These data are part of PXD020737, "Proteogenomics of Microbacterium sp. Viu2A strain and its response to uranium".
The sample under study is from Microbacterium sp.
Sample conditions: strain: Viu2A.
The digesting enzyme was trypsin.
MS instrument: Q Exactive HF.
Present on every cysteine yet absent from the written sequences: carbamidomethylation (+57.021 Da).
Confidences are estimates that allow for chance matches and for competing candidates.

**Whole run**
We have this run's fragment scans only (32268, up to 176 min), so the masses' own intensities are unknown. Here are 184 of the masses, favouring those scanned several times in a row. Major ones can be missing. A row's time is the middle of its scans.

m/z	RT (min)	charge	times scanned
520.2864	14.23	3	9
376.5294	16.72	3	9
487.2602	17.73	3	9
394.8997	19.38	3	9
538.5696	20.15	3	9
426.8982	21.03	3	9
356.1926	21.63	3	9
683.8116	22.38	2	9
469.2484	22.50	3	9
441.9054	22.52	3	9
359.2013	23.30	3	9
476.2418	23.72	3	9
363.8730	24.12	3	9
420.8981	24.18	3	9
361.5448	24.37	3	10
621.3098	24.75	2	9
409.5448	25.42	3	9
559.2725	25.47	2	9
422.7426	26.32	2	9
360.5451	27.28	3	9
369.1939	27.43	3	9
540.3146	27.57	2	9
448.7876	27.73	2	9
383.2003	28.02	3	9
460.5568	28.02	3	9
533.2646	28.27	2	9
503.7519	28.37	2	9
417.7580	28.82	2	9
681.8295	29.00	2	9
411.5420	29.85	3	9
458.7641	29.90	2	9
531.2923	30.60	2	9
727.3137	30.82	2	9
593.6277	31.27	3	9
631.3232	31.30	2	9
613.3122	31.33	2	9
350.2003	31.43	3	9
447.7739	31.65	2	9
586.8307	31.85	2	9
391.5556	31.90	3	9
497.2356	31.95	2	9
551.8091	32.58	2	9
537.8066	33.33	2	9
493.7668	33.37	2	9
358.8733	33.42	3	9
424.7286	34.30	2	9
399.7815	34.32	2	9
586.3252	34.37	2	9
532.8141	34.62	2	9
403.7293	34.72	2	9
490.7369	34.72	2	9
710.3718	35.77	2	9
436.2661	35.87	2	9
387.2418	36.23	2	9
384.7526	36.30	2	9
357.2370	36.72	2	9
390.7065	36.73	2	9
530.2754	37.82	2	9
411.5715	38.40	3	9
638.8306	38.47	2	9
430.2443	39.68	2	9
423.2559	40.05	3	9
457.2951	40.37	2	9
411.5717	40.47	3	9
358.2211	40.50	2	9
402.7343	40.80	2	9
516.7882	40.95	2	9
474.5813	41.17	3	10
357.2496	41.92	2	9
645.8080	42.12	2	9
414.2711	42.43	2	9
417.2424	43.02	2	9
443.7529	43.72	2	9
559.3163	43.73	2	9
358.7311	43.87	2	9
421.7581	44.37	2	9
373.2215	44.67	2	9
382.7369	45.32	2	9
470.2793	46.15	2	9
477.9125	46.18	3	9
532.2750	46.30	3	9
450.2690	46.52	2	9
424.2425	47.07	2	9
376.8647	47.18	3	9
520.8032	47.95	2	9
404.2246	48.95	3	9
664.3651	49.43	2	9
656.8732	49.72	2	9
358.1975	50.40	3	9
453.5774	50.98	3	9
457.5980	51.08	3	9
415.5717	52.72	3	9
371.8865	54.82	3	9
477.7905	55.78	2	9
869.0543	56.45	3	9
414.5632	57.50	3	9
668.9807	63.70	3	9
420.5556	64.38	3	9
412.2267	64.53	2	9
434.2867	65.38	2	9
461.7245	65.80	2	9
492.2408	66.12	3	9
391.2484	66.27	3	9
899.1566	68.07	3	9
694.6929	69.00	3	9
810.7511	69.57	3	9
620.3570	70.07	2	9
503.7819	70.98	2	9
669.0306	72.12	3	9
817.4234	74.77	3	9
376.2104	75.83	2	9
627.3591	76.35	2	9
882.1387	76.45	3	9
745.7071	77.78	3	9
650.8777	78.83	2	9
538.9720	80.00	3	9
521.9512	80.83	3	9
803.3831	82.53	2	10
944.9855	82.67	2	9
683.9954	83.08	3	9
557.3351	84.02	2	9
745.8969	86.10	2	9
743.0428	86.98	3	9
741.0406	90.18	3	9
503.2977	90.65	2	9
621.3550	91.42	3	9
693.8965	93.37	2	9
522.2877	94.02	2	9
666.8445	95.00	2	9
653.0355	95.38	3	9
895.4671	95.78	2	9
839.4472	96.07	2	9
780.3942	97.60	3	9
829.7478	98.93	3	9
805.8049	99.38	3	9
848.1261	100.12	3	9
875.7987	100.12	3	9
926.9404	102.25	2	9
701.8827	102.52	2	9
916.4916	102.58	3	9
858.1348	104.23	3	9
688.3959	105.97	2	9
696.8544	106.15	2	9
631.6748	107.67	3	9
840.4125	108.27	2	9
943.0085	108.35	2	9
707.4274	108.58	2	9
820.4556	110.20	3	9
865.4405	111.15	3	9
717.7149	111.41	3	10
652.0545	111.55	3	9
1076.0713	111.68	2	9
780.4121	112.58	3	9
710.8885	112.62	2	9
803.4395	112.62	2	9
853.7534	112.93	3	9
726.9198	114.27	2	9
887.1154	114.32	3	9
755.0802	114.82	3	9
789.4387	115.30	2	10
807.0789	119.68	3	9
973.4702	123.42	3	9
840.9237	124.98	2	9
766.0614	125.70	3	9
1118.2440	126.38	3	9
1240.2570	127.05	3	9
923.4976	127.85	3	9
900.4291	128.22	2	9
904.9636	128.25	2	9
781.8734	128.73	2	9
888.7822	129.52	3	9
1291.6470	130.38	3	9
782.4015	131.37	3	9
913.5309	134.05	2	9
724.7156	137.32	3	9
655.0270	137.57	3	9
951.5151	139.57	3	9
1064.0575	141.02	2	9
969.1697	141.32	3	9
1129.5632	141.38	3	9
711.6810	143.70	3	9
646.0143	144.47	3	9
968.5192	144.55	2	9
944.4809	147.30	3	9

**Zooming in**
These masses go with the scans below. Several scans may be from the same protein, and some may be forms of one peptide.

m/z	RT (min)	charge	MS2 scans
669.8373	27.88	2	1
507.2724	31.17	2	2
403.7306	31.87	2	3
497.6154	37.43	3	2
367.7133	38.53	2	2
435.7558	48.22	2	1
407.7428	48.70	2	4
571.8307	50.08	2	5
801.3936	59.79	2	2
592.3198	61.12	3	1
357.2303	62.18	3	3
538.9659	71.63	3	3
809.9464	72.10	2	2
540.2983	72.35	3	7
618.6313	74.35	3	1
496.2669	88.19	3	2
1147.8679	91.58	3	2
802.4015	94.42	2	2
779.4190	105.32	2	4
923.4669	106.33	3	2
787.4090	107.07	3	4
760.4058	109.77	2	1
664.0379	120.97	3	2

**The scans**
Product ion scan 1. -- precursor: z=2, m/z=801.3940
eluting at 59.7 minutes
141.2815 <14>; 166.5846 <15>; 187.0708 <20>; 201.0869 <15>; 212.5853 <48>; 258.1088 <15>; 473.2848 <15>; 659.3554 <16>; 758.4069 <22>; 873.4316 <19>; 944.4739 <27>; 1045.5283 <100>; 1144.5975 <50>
Fragment annotation:
473.2848: y5
659.3554: y7
758.4069: y8
873.4316: y9
944.4739: y10
1045.5283: y11
1144.5975: y12
201.0869: b2
187.0708: internal GE
258.1088: internal AGE
Proposed peptides:
1) EAAGEVTADVADGGLAR [0.99]

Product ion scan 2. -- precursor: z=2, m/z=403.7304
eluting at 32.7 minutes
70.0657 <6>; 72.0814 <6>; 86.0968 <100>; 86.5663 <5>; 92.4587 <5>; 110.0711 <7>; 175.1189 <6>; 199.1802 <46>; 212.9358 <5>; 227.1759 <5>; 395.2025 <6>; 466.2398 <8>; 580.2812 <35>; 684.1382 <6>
Fragment annotation:
175.1189: y1
395.2025: y3
466.2398: y4
580.2812: y5
227.1759: b2
199.1802: a2
86.0968: Imm-L/I
Proposed peptides:
1) LLNAGYR [0.99]

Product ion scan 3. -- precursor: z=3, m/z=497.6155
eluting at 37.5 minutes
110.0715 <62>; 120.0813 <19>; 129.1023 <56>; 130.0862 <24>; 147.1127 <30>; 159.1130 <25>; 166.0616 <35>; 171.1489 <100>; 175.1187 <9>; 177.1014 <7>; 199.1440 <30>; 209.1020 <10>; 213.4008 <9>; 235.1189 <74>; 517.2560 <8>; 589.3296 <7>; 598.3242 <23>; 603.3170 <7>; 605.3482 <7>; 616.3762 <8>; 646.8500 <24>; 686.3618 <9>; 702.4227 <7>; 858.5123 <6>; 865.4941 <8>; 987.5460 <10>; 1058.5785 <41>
Fragment annotation:
147.1127: y1
616.3762: y5
987.5460: y8
1058.5785: y9
598.3242: y10 2+
646.8500: y11 2+
199.1440: b2
129.1023: y1-H2O
130.0862: y1-NH3
171.1489: a2
209.1020: internal HA
235.1189: internal PH
110.0715: Imm-H
Proposed peptides:
1) VVPHAELEREALK [0.99]

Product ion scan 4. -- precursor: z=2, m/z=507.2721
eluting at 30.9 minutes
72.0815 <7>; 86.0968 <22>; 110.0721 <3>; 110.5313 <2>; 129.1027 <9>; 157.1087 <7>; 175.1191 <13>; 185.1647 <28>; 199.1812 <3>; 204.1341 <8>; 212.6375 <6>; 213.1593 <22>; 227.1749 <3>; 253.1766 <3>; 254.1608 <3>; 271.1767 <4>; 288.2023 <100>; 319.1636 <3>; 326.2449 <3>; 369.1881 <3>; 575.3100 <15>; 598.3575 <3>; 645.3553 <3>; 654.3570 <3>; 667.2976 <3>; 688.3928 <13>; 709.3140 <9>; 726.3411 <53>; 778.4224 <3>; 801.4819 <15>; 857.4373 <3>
Fragment annotation:
175.1191: y1
288.2023: y2
645.3553: y5
857.4373: y7
254.1608: b2
369.1881: b3
726.3411: b6
157.1087: y1-H2O
271.1767: y2-NH3
709.3140: b6-NH3
86.0968: Imm-L/I
Proposed peptides:
1) RPDEIDLR [0.99]
Another precursor seems to contribute: VIIIGAKDGK (2+, m/z 507.32): y2 204.1341, b2 213.1593, y3 319.1636, b3 326.2449, y6 575.3100, y8 801.4819

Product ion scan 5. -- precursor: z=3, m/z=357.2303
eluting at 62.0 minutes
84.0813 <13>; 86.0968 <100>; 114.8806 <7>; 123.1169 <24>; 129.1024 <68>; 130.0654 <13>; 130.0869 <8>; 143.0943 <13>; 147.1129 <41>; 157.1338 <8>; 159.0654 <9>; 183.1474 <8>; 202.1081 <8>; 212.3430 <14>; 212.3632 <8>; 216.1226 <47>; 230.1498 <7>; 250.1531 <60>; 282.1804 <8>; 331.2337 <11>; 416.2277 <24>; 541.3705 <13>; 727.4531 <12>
Fragment annotation:
147.1129: y1
331.2337: y3
541.3705: y5
727.4531: y6
129.1024: y1-H2O
130.0869: y1-NH3
282.1804: internal PIA
416.2277: internal TKW
84.0813: Imm-K-NH3
86.0968: Imm-L/I
Proposed peptides:
1) LTKWPIAIK [0.99]

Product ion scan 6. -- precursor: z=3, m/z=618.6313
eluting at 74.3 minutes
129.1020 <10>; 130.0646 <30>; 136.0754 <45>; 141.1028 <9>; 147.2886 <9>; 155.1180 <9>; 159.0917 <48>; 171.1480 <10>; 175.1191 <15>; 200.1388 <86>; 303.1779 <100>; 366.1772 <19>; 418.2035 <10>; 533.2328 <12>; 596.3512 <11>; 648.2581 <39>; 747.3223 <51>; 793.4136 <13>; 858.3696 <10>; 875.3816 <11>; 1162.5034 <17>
Fragment annotation:
175.1191: y1
303.1779: y2
418.2035: y3
533.2328: y4
648.2581: y5
747.3223: y6
875.3816: y7
1162.5034: y9
793.4136: b7
858.3696: y7-NH3
200.1388: a2
366.1772: internal IDH
159.0917: Imm-W
Proposed peptides:
1) NIIDHVTWQVDDDQR [0.99]

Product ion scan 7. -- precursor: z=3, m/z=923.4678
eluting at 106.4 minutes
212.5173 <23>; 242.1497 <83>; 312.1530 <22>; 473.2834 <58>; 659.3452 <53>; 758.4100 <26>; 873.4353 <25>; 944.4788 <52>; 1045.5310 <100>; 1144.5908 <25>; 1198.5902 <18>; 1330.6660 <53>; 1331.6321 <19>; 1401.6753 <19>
Against scan 1, the neutral mass is about 1166.61 Da heavier. The peaks in common include scan 1's y5, y7, y8, y9, y10, y11 and y12.
Fragment annotation:
473.2834: y5
659.3452: y7
758.4100: y8
873.4353: y9
944.4788: y10
1045.5310: y11
1144.5908: y12
1330.6660: y14
1401.6753: y15
1198.5902: y25 2+
242.1497: b3
312.1530: internal PDV
Proposed peptides:
1) AVAMGQAPDVVKEAAGEVTADVADGGLAR [0.90]

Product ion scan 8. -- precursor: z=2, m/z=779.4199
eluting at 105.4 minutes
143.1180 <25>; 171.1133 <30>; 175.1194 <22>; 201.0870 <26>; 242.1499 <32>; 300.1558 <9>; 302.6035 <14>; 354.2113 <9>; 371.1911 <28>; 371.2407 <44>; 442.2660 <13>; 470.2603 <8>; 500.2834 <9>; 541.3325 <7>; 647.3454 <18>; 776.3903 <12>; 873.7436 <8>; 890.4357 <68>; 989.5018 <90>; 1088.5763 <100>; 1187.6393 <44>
Fragment annotation:
175.1194: y1
371.2407: y3
500.2834: y4
647.3454: y5
776.3903: y6
890.4357: y7
989.5018: y8
1088.5763: y9
1187.6393: y10
171.1133: b2
242.1499: b3
371.1911: b4
470.2603: b5
354.2113: y3-NH3
143.1180: a2
442.2660: a5
201.0870: internal AE
300.1558: internal AEV
Proposed peptides:
1) GLAEVVVNEFEPVR [0.99]

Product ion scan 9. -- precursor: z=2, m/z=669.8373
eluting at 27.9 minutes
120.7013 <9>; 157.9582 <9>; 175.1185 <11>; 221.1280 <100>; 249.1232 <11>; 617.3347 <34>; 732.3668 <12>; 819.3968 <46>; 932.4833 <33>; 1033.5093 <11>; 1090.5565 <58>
Fragment annotation:
175.1185: y1
617.3347: y5
732.3668: y6
819.3968: y7
932.4833: y8
1033.5093: y9
1090.5565: y10
249.1232: b2
221.1280: a2
Proposed peptides:
1) TFGTLSDGEQKR [0.99]

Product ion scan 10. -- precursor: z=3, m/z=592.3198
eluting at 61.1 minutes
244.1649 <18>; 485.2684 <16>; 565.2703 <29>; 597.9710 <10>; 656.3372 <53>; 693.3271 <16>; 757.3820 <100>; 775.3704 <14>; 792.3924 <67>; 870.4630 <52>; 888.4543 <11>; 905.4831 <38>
Fragment annotation:
244.1649: y2
485.2684: y5
656.3372: y7
757.3820: y8
870.4630: y9
565.2703: b5
693.3271: b7
792.3924: b8
905.4831: b9
775.3704: b8-NH3
888.4543: b9-NH3
Proposed peptides:
1) QDAHIGAVLLTGNGPSPK [0.90]

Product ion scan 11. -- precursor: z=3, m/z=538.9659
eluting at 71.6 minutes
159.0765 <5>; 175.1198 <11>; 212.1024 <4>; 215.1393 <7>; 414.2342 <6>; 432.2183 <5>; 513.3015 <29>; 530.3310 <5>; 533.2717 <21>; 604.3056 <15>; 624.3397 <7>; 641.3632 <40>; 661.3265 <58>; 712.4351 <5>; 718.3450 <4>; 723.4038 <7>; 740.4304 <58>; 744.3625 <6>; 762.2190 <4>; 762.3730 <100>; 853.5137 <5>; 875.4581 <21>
Fragment annotation:
175.1198: y1
432.2183: y3
533.2717: y4
604.3056: y5
661.3265: y6
762.3730: y7
875.4581: y8
414.2342: b4
513.3015: b5
641.3632: b6
740.4304: b7
853.5137: b8
744.3625: y7-H2O
624.3397: b6-NH3
723.4038: b7-NH3
712.4351: a7
159.0765: internal TG
215.1393: internal IT
Proposed peptides:
1) KGDLVQVITGATQER [0.99]

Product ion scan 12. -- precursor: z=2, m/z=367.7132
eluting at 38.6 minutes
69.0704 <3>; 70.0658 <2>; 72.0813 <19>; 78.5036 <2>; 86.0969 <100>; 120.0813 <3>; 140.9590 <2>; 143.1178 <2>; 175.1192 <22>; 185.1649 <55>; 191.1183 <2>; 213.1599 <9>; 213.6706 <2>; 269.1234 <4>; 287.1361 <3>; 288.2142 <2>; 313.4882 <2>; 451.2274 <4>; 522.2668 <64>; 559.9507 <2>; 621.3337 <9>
Fragment annotation: none
Proposed peptides: no peptide assigned

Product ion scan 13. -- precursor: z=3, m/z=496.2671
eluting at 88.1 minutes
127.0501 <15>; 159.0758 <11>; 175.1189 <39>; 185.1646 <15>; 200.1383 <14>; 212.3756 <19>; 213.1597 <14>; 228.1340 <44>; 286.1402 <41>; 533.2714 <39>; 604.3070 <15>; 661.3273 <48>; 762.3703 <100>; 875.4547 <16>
Relative to scan 11, the neutral mass is about 128.10 Da lighter. Shared peaks include that scan's y1, y4, y5, y6, y7 and y8. Moved by the same mass: scan 11's b4 to 286.1402 (b3 here).
Fragment annotation:
175.1189: y1
533.2714: y4
604.3070: y5
661.3273: y6
762.3703: y7
875.4547: y8
286.1402: b3
159.0758: internal TG
185.1646: internal LV-CO
200.1383: internal VQ-CO
213.1597: internal LV
228.1340: internal VQ
Proposed peptides:
1) GDLVQVITGATQER [0.99]

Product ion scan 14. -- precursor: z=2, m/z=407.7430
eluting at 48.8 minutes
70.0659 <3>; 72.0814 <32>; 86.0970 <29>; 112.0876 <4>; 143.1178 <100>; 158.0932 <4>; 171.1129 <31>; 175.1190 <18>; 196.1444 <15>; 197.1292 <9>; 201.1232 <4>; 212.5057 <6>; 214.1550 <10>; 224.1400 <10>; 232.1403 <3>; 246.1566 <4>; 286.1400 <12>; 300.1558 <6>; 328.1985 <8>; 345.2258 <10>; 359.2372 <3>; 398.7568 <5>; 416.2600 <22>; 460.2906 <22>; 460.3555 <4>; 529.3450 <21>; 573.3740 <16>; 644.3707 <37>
Fragment annotation:
175.1190: y1
232.1403: y2
345.2258: y3
416.2600: y4
529.3450: y5
644.3707: y6
171.1129: b2
286.1400: b3
158.0932: y1-NH3
328.1985: y3-NH3
143.1178: a2
300.1558: internal DLA
72.0814: Imm-V
86.0970: Imm-L/I
112.0876: Imm-R-NH3
Proposed peptides:
1) AVDLALGR [0.99]

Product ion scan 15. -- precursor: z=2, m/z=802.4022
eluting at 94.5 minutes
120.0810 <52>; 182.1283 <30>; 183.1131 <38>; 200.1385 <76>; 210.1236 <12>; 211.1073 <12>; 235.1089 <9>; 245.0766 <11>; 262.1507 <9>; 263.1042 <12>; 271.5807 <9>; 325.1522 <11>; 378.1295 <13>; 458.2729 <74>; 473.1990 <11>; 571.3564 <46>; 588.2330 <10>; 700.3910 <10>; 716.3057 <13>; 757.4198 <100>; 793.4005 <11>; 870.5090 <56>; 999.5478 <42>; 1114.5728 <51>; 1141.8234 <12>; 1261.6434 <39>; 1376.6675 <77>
Fragment annotation:
262.1507: y2
458.2729: y4
571.3564: y5
757.4198: y7
870.5090: y8
999.5478: y9
1114.5728: y10
1261.6434: y11
1376.6675: y12
210.1236: b2-H2O
211.1073: b2-NH3
325.1522: b3-H2O
473.1990: b4-NH3
588.2330: b5-NH3
200.1385: a2
793.4005: prec-H2O 2+
235.1089: internal DF-CO
245.0766: internal DE
263.1042: internal DF
378.1295: internal DFD
120.0810: Imm-F
Proposed peptides:
1) QVDFDELGELPVSR [0.99]

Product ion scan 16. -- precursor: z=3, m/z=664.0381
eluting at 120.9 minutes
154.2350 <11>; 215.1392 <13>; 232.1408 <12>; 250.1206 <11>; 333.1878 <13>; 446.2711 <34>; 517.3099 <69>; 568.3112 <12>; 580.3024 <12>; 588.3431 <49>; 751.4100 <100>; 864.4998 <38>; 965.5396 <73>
Fragment annotation:
232.1408: y2
333.1878: y3
446.2711: y4
517.3099: y5
588.3431: y6
751.4100: y7
864.4998: y8
965.5396: y9
580.3024: b6-H2O
215.1392: internal LT
568.3112: internal PGVSNL
Proposed peptides:
1) ESKPGVSNLLTIYAALTGR [0.90]

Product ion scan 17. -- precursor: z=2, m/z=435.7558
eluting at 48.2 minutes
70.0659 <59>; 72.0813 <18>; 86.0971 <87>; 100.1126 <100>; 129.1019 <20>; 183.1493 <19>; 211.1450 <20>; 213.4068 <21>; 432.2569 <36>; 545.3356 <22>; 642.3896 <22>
Fragment annotation:
432.2569: y4
545.3356: y5
642.3896: y6
183.1493: internal PL-CO
211.1450: internal PL
70.0659: Imm-P
86.0971: Imm-L/I
Proposed peptides:
1) IDPLISGR [0.90]

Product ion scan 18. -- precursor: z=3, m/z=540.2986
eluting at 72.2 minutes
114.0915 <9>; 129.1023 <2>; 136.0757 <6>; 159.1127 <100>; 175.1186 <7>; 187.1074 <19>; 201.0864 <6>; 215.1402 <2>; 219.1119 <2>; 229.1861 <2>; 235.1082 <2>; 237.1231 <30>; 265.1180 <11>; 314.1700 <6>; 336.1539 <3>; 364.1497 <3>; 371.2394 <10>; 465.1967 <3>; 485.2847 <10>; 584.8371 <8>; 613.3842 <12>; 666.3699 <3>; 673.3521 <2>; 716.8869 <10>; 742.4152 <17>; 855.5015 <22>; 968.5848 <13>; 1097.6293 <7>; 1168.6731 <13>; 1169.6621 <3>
Fragment annotation:
175.1186: y1
371.2394: y3
485.2847: y4
613.3842: y5
742.4152: y6
855.5015: y7
968.5848: y8
1097.6293: y9
1168.6731: y10
584.8371: y10 2+
666.3699: y11 2+
716.8869: y12 2+
187.1074: b2
673.3521: b12 2+
159.1127: a2
201.0864: internal AE
235.1082: internal YA
237.1231: internal TY-CO
265.1180: internal TY
314.1700: internal AEL
336.1539: internal TYA
364.1497: internal YAE
465.1967: internal TYAE
136.0757: Imm-Y
Proposed peptides:
1) SVTYAELLEKNPVR [0.99]

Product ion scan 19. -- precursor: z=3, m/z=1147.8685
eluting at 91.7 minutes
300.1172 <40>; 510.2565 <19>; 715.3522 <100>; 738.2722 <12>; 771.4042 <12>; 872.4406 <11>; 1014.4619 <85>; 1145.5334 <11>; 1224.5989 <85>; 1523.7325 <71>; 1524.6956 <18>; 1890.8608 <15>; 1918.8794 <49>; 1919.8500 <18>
Fragment annotation:
715.3522: y6
1014.4619: y9
1224.5989: y11
1523.7325: y14
771.4042: b7
872.4406: b8
1918.8794: b18
300.1172: internal PSD
510.2565: internal PSDPL
Proposed peptides:
1) VRGDTIETSWQDSEVSGAPSDPLPSDPEWAGR [0.60]

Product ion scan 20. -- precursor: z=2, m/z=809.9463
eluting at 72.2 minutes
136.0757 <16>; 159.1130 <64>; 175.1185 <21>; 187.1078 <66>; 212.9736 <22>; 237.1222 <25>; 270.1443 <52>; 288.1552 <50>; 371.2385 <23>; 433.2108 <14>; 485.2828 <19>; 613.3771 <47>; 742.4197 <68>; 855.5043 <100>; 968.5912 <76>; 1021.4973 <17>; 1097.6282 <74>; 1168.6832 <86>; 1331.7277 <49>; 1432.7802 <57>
Same neutral mass as scan 18, in a different charge state and at about the same time. Recurring here: that scan's y1, y3, y4, y5, y6, y7, y8 and y9.
Fragment annotation:
175.1185: y1
371.2385: y3
485.2828: y4
613.3771: y5
742.4197: y6
855.5043: y7
968.5912: y8
1097.6282: y9
1331.7277: y11
1432.7802: y12
187.1078: b2
288.1552: b3
270.1443: b3-H2O
433.2108: b4-H2O
159.1130: a2
136.0757: Imm-Y
Proposed peptides:
1) SVTYAELLEKNPVR [0.99]

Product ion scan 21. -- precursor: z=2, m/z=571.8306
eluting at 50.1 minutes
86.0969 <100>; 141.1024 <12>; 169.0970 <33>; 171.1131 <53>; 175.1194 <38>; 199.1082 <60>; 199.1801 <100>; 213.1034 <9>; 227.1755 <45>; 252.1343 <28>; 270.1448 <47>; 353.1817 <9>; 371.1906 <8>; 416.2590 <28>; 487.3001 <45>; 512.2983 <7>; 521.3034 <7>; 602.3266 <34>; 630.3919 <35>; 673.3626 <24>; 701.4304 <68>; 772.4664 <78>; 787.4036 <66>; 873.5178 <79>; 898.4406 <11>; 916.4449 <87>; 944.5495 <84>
Fragment annotation:
175.1194: y1
416.2590: y3
630.3919: y5
701.4304: y6
772.4664: y7
873.5178: y8
944.5495: y9
521.3034: y10 2+
199.1082: b2
270.1448: b3
371.1906: b4
512.2983: y10-H2O 2+
252.1343: b3-H2O
353.1817: b4-H2O
171.1131: a2
141.1024: internal PA-CO
169.0970: internal PA
86.0969: Imm-L/I
Proposed peptides:
1) TPATAATILQR [0.99]
Another precursor seems to contribute: LLENADAAGLR (2+, m/z 571.81): b2 227.1755, y5 487.3001, y6 602.3266, y7 673.3626, y8 787.4036, y9 916.4449

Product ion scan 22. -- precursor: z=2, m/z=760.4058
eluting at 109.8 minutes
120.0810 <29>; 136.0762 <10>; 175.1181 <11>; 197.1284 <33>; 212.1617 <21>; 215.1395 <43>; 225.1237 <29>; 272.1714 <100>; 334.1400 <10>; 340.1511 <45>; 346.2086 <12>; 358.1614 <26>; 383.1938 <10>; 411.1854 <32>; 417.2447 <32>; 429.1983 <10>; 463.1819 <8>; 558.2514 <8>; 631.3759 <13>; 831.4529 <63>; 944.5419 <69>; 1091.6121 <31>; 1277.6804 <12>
Fragment annotation:
346.2086: y3
417.2447: y4
631.3759: y6
831.4529: y8
944.5419: y9
1091.6121: y10
1277.6804: y12
358.1614: b3
429.1983: b4
225.1237: b2-H2O
340.1511: b3-H2O
411.1854: b4-H2O
558.2514: b5-H2O
215.1395: a2
334.1400: internal DAF
120.0810: Imm-F
Proposed peptides:
1) ELDAFLAETLAQAK [0.99]

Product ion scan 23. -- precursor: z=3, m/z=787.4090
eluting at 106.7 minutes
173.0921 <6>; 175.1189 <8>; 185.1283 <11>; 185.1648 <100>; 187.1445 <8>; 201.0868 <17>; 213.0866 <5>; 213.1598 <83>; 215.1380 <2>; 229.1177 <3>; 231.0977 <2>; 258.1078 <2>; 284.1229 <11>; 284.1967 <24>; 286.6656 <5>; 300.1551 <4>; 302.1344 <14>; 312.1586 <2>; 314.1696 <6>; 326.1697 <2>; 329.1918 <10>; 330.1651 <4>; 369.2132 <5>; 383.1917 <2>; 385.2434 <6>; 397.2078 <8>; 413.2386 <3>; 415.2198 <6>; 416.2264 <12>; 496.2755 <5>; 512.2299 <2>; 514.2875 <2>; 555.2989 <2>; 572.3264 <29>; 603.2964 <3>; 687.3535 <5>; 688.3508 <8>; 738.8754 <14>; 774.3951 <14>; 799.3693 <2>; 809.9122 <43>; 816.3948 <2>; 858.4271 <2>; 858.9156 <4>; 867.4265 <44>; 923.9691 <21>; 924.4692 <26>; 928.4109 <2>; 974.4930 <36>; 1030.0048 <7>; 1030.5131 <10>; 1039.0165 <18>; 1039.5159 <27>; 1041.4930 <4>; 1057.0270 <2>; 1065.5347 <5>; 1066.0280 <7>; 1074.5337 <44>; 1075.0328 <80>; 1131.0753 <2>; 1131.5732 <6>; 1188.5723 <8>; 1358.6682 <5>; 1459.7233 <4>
Fragment annotation:
175.1189: y1
329.1918: y3
416.2264: y4
572.3264: y5
286.6656: y5 2+
687.3535: y6
816.3948: y7
603.2964: y10 2+
688.3508: y12 2+
738.8754: y13 2+
774.3951: y14 2+
809.9122: y15 2+
867.4265: y16 2+
923.9691: y17 2+
974.4930: y18 2+
1039.0165: y19 2+
1074.5337: y20 2+
1131.0753: y21 2+
213.1598: b2
284.1967: b3
413.2386: b4
514.2875: b5
555.2989: y5-NH3
799.3693: y7-NH3
928.4109: y8-NH3
1041.4930: y9-NH3
1188.5723: y10-NH3
1358.6682: y12-NH3
1459.7233: y13-NH3
858.4271: y16-H2O 2+
858.9156: y16-NH3 2+
1030.0048: y19-H2O 2+
1065.5347: y20-H2O 2+
1066.0280: y20-NH3 2+
496.2755: b5-H2O
185.1648: a2
385.2434: a4
173.0921: internal AT
185.1283: internal LA
187.1445: internal TL-CO
201.0868: internal AE
213.0866: internal ET-H2O
215.1380: internal TL
229.1177: internal LD
231.0977: internal ET
258.1078: internal DAA
284.1229: internal AET-H2O
300.1551: internal LDA
302.1344: internal AET
314.1696: internal LAE
330.1651: internal TLD
415.2198: internal LAET
924.4692: y17 2+ 13C
1030.5131: y19-H2O 2+ 13C
1039.5159: y19 2+ 13C
1075.0328: y20 2+ 13C
Proposed peptides:
1) VLAETLDAATGIFLEEDRSPGR [0.99]

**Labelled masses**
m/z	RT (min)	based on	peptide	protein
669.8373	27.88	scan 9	TFGTLSDGEQKR	ABC transporter ATP-binding protein (A0ACD4BAW6)
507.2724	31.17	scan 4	RPDEIDLR	Fumarylacetoacetate hydrolase family protein (A0ACD4B9J6)
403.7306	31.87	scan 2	LLNAGYR	SDR family oxidoreductase (A0AAD3X0M5)
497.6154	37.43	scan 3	VVPHAELEREALK	1,4-dihydroxy-2-naphthoyl-CoA synthase (A0ACD4B834)
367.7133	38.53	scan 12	unknown	-
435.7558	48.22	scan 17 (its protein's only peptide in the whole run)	IDPLISGR	Alcohol dehydrogenase catalytic domain-containing protein (A0AAD3X5D6) (rests on one peptide)
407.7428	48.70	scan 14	AVDLALGR	SDR family oxidoreductase (A0AAD3X0M5)
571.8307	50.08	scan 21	TPATAATILQR	3-hydroxyacyl-CoA dehydrogenase (A0A4Y4B9V7)
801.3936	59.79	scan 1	EAAGEVTADVADGGLAR	HAD family phosphatase (A0AAD3X0W6)
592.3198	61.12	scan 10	QDAHIGAVLLTGNGPSPK	1,4-dihydroxy-2-naphthoyl-CoA synthase (A0ACD4B834)
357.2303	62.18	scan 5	LTKWPIAIK	3-hydroxyacyl-CoA dehydrogenase (A0A4Y4B9V7)
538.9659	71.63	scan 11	KGDLVQVITGATQER	rplX
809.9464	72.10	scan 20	SVTYAELLEKNPVR	rplM
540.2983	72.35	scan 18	SVTYAELLEKNPVR	rplM
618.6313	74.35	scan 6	NIIDHVTWQVDDDQR	ABC transporter ATP-binding protein (A0ACD4BAW6)
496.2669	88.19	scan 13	GDLVQVITGATQER	rplX
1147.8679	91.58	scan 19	VRGDTIETSWQDSEVSGAPSDPLPSDPEWAGR (uncertain)	SDR family oxidoreductase (A0AAD3X0M5), if the peptide is right
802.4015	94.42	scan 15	QVDFDELGELPVSR	HAD family phosphatase (A0AAD3X0W6)
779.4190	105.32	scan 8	GLAEVVVNEFEPVR	trpS
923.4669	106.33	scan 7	AVAMGQAPDVVKEAAGEVTADVADGGLAR	HAD family phosphatase (A0AAD3X0W6)
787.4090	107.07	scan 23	VLAETLDAATGIFLEEDRSPGR	Isocitrate dehydrogenase [NADP] (A0A4Y4B897)
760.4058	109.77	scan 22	ELDAFLAETLAQAK	Isocitrate dehydrogenase [NADP] (A0A4Y4B897)
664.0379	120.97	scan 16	ESKPGVSNLLTIYAALTGR	a variant or close relative of trpS

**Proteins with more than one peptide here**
- Scans 1, 7 and 15: 3 peptides of HAD family phosphatase (F6W70_12570, A0AAD3X0W6, Microbacterium maritypicum). These scans cover residues 132-145 and 230-258 of its 273 residues.
- Scans 2 and 14: 2 peptides of SDR family oxidoreductase (F6W70_10895, A0AAD3X0M5, Microbacterium maritypicum). These scans cover residues 44-50 and 317-324 of its 514 residues. Scan 19 may belong here too.
- Scans 3 and 10: 2 peptides of 1,4-dihydroxy-2-naphthoyl-CoA synthase (NMQ05_03820, A0ACD4B834, Microbacterium maritypicum). These scans cover residues 68-85 and 225-237 of its 306 residues.
- Scans 5 and 21: 2 peptides of 3-hydroxyacyl-CoA dehydrogenase (MLI01_19590, A0A4Y4B9V7, Microbacterium maritypicum). These scans cover residues 256-264 and 638-648 of its 718 residues.
- Scans 6 and 9: 2 peptides of ABC transporter ATP-binding protein (NMQ05_08180, A0ACD4BAW6, Microbacterium maritypicum). These scans cover residues 18-32 and 140-151 of its 261 residues.
- Scans 8 and 16: 2 peptides of Tryptophan--tRNA ligase (trpS, A0AAJ5VDB3, Microbacterium maritypicum) or of its close relatives.
- Scans 11 and 13: 2 peptides of 50S ribosomal protein L24 (rplX, A0ACD4B493, Microbacterium maritypicum). These scans cover residues 6-20 of its 119 residues.
- Scans 22 and 23: 2 peptides of Isocitrate dehydrogenase [NADP] (MLI01_13220, A0A4Y4B897, Microbacterium maritypicum). These scans cover residues 231-244 and 626-647 of its 739 residues.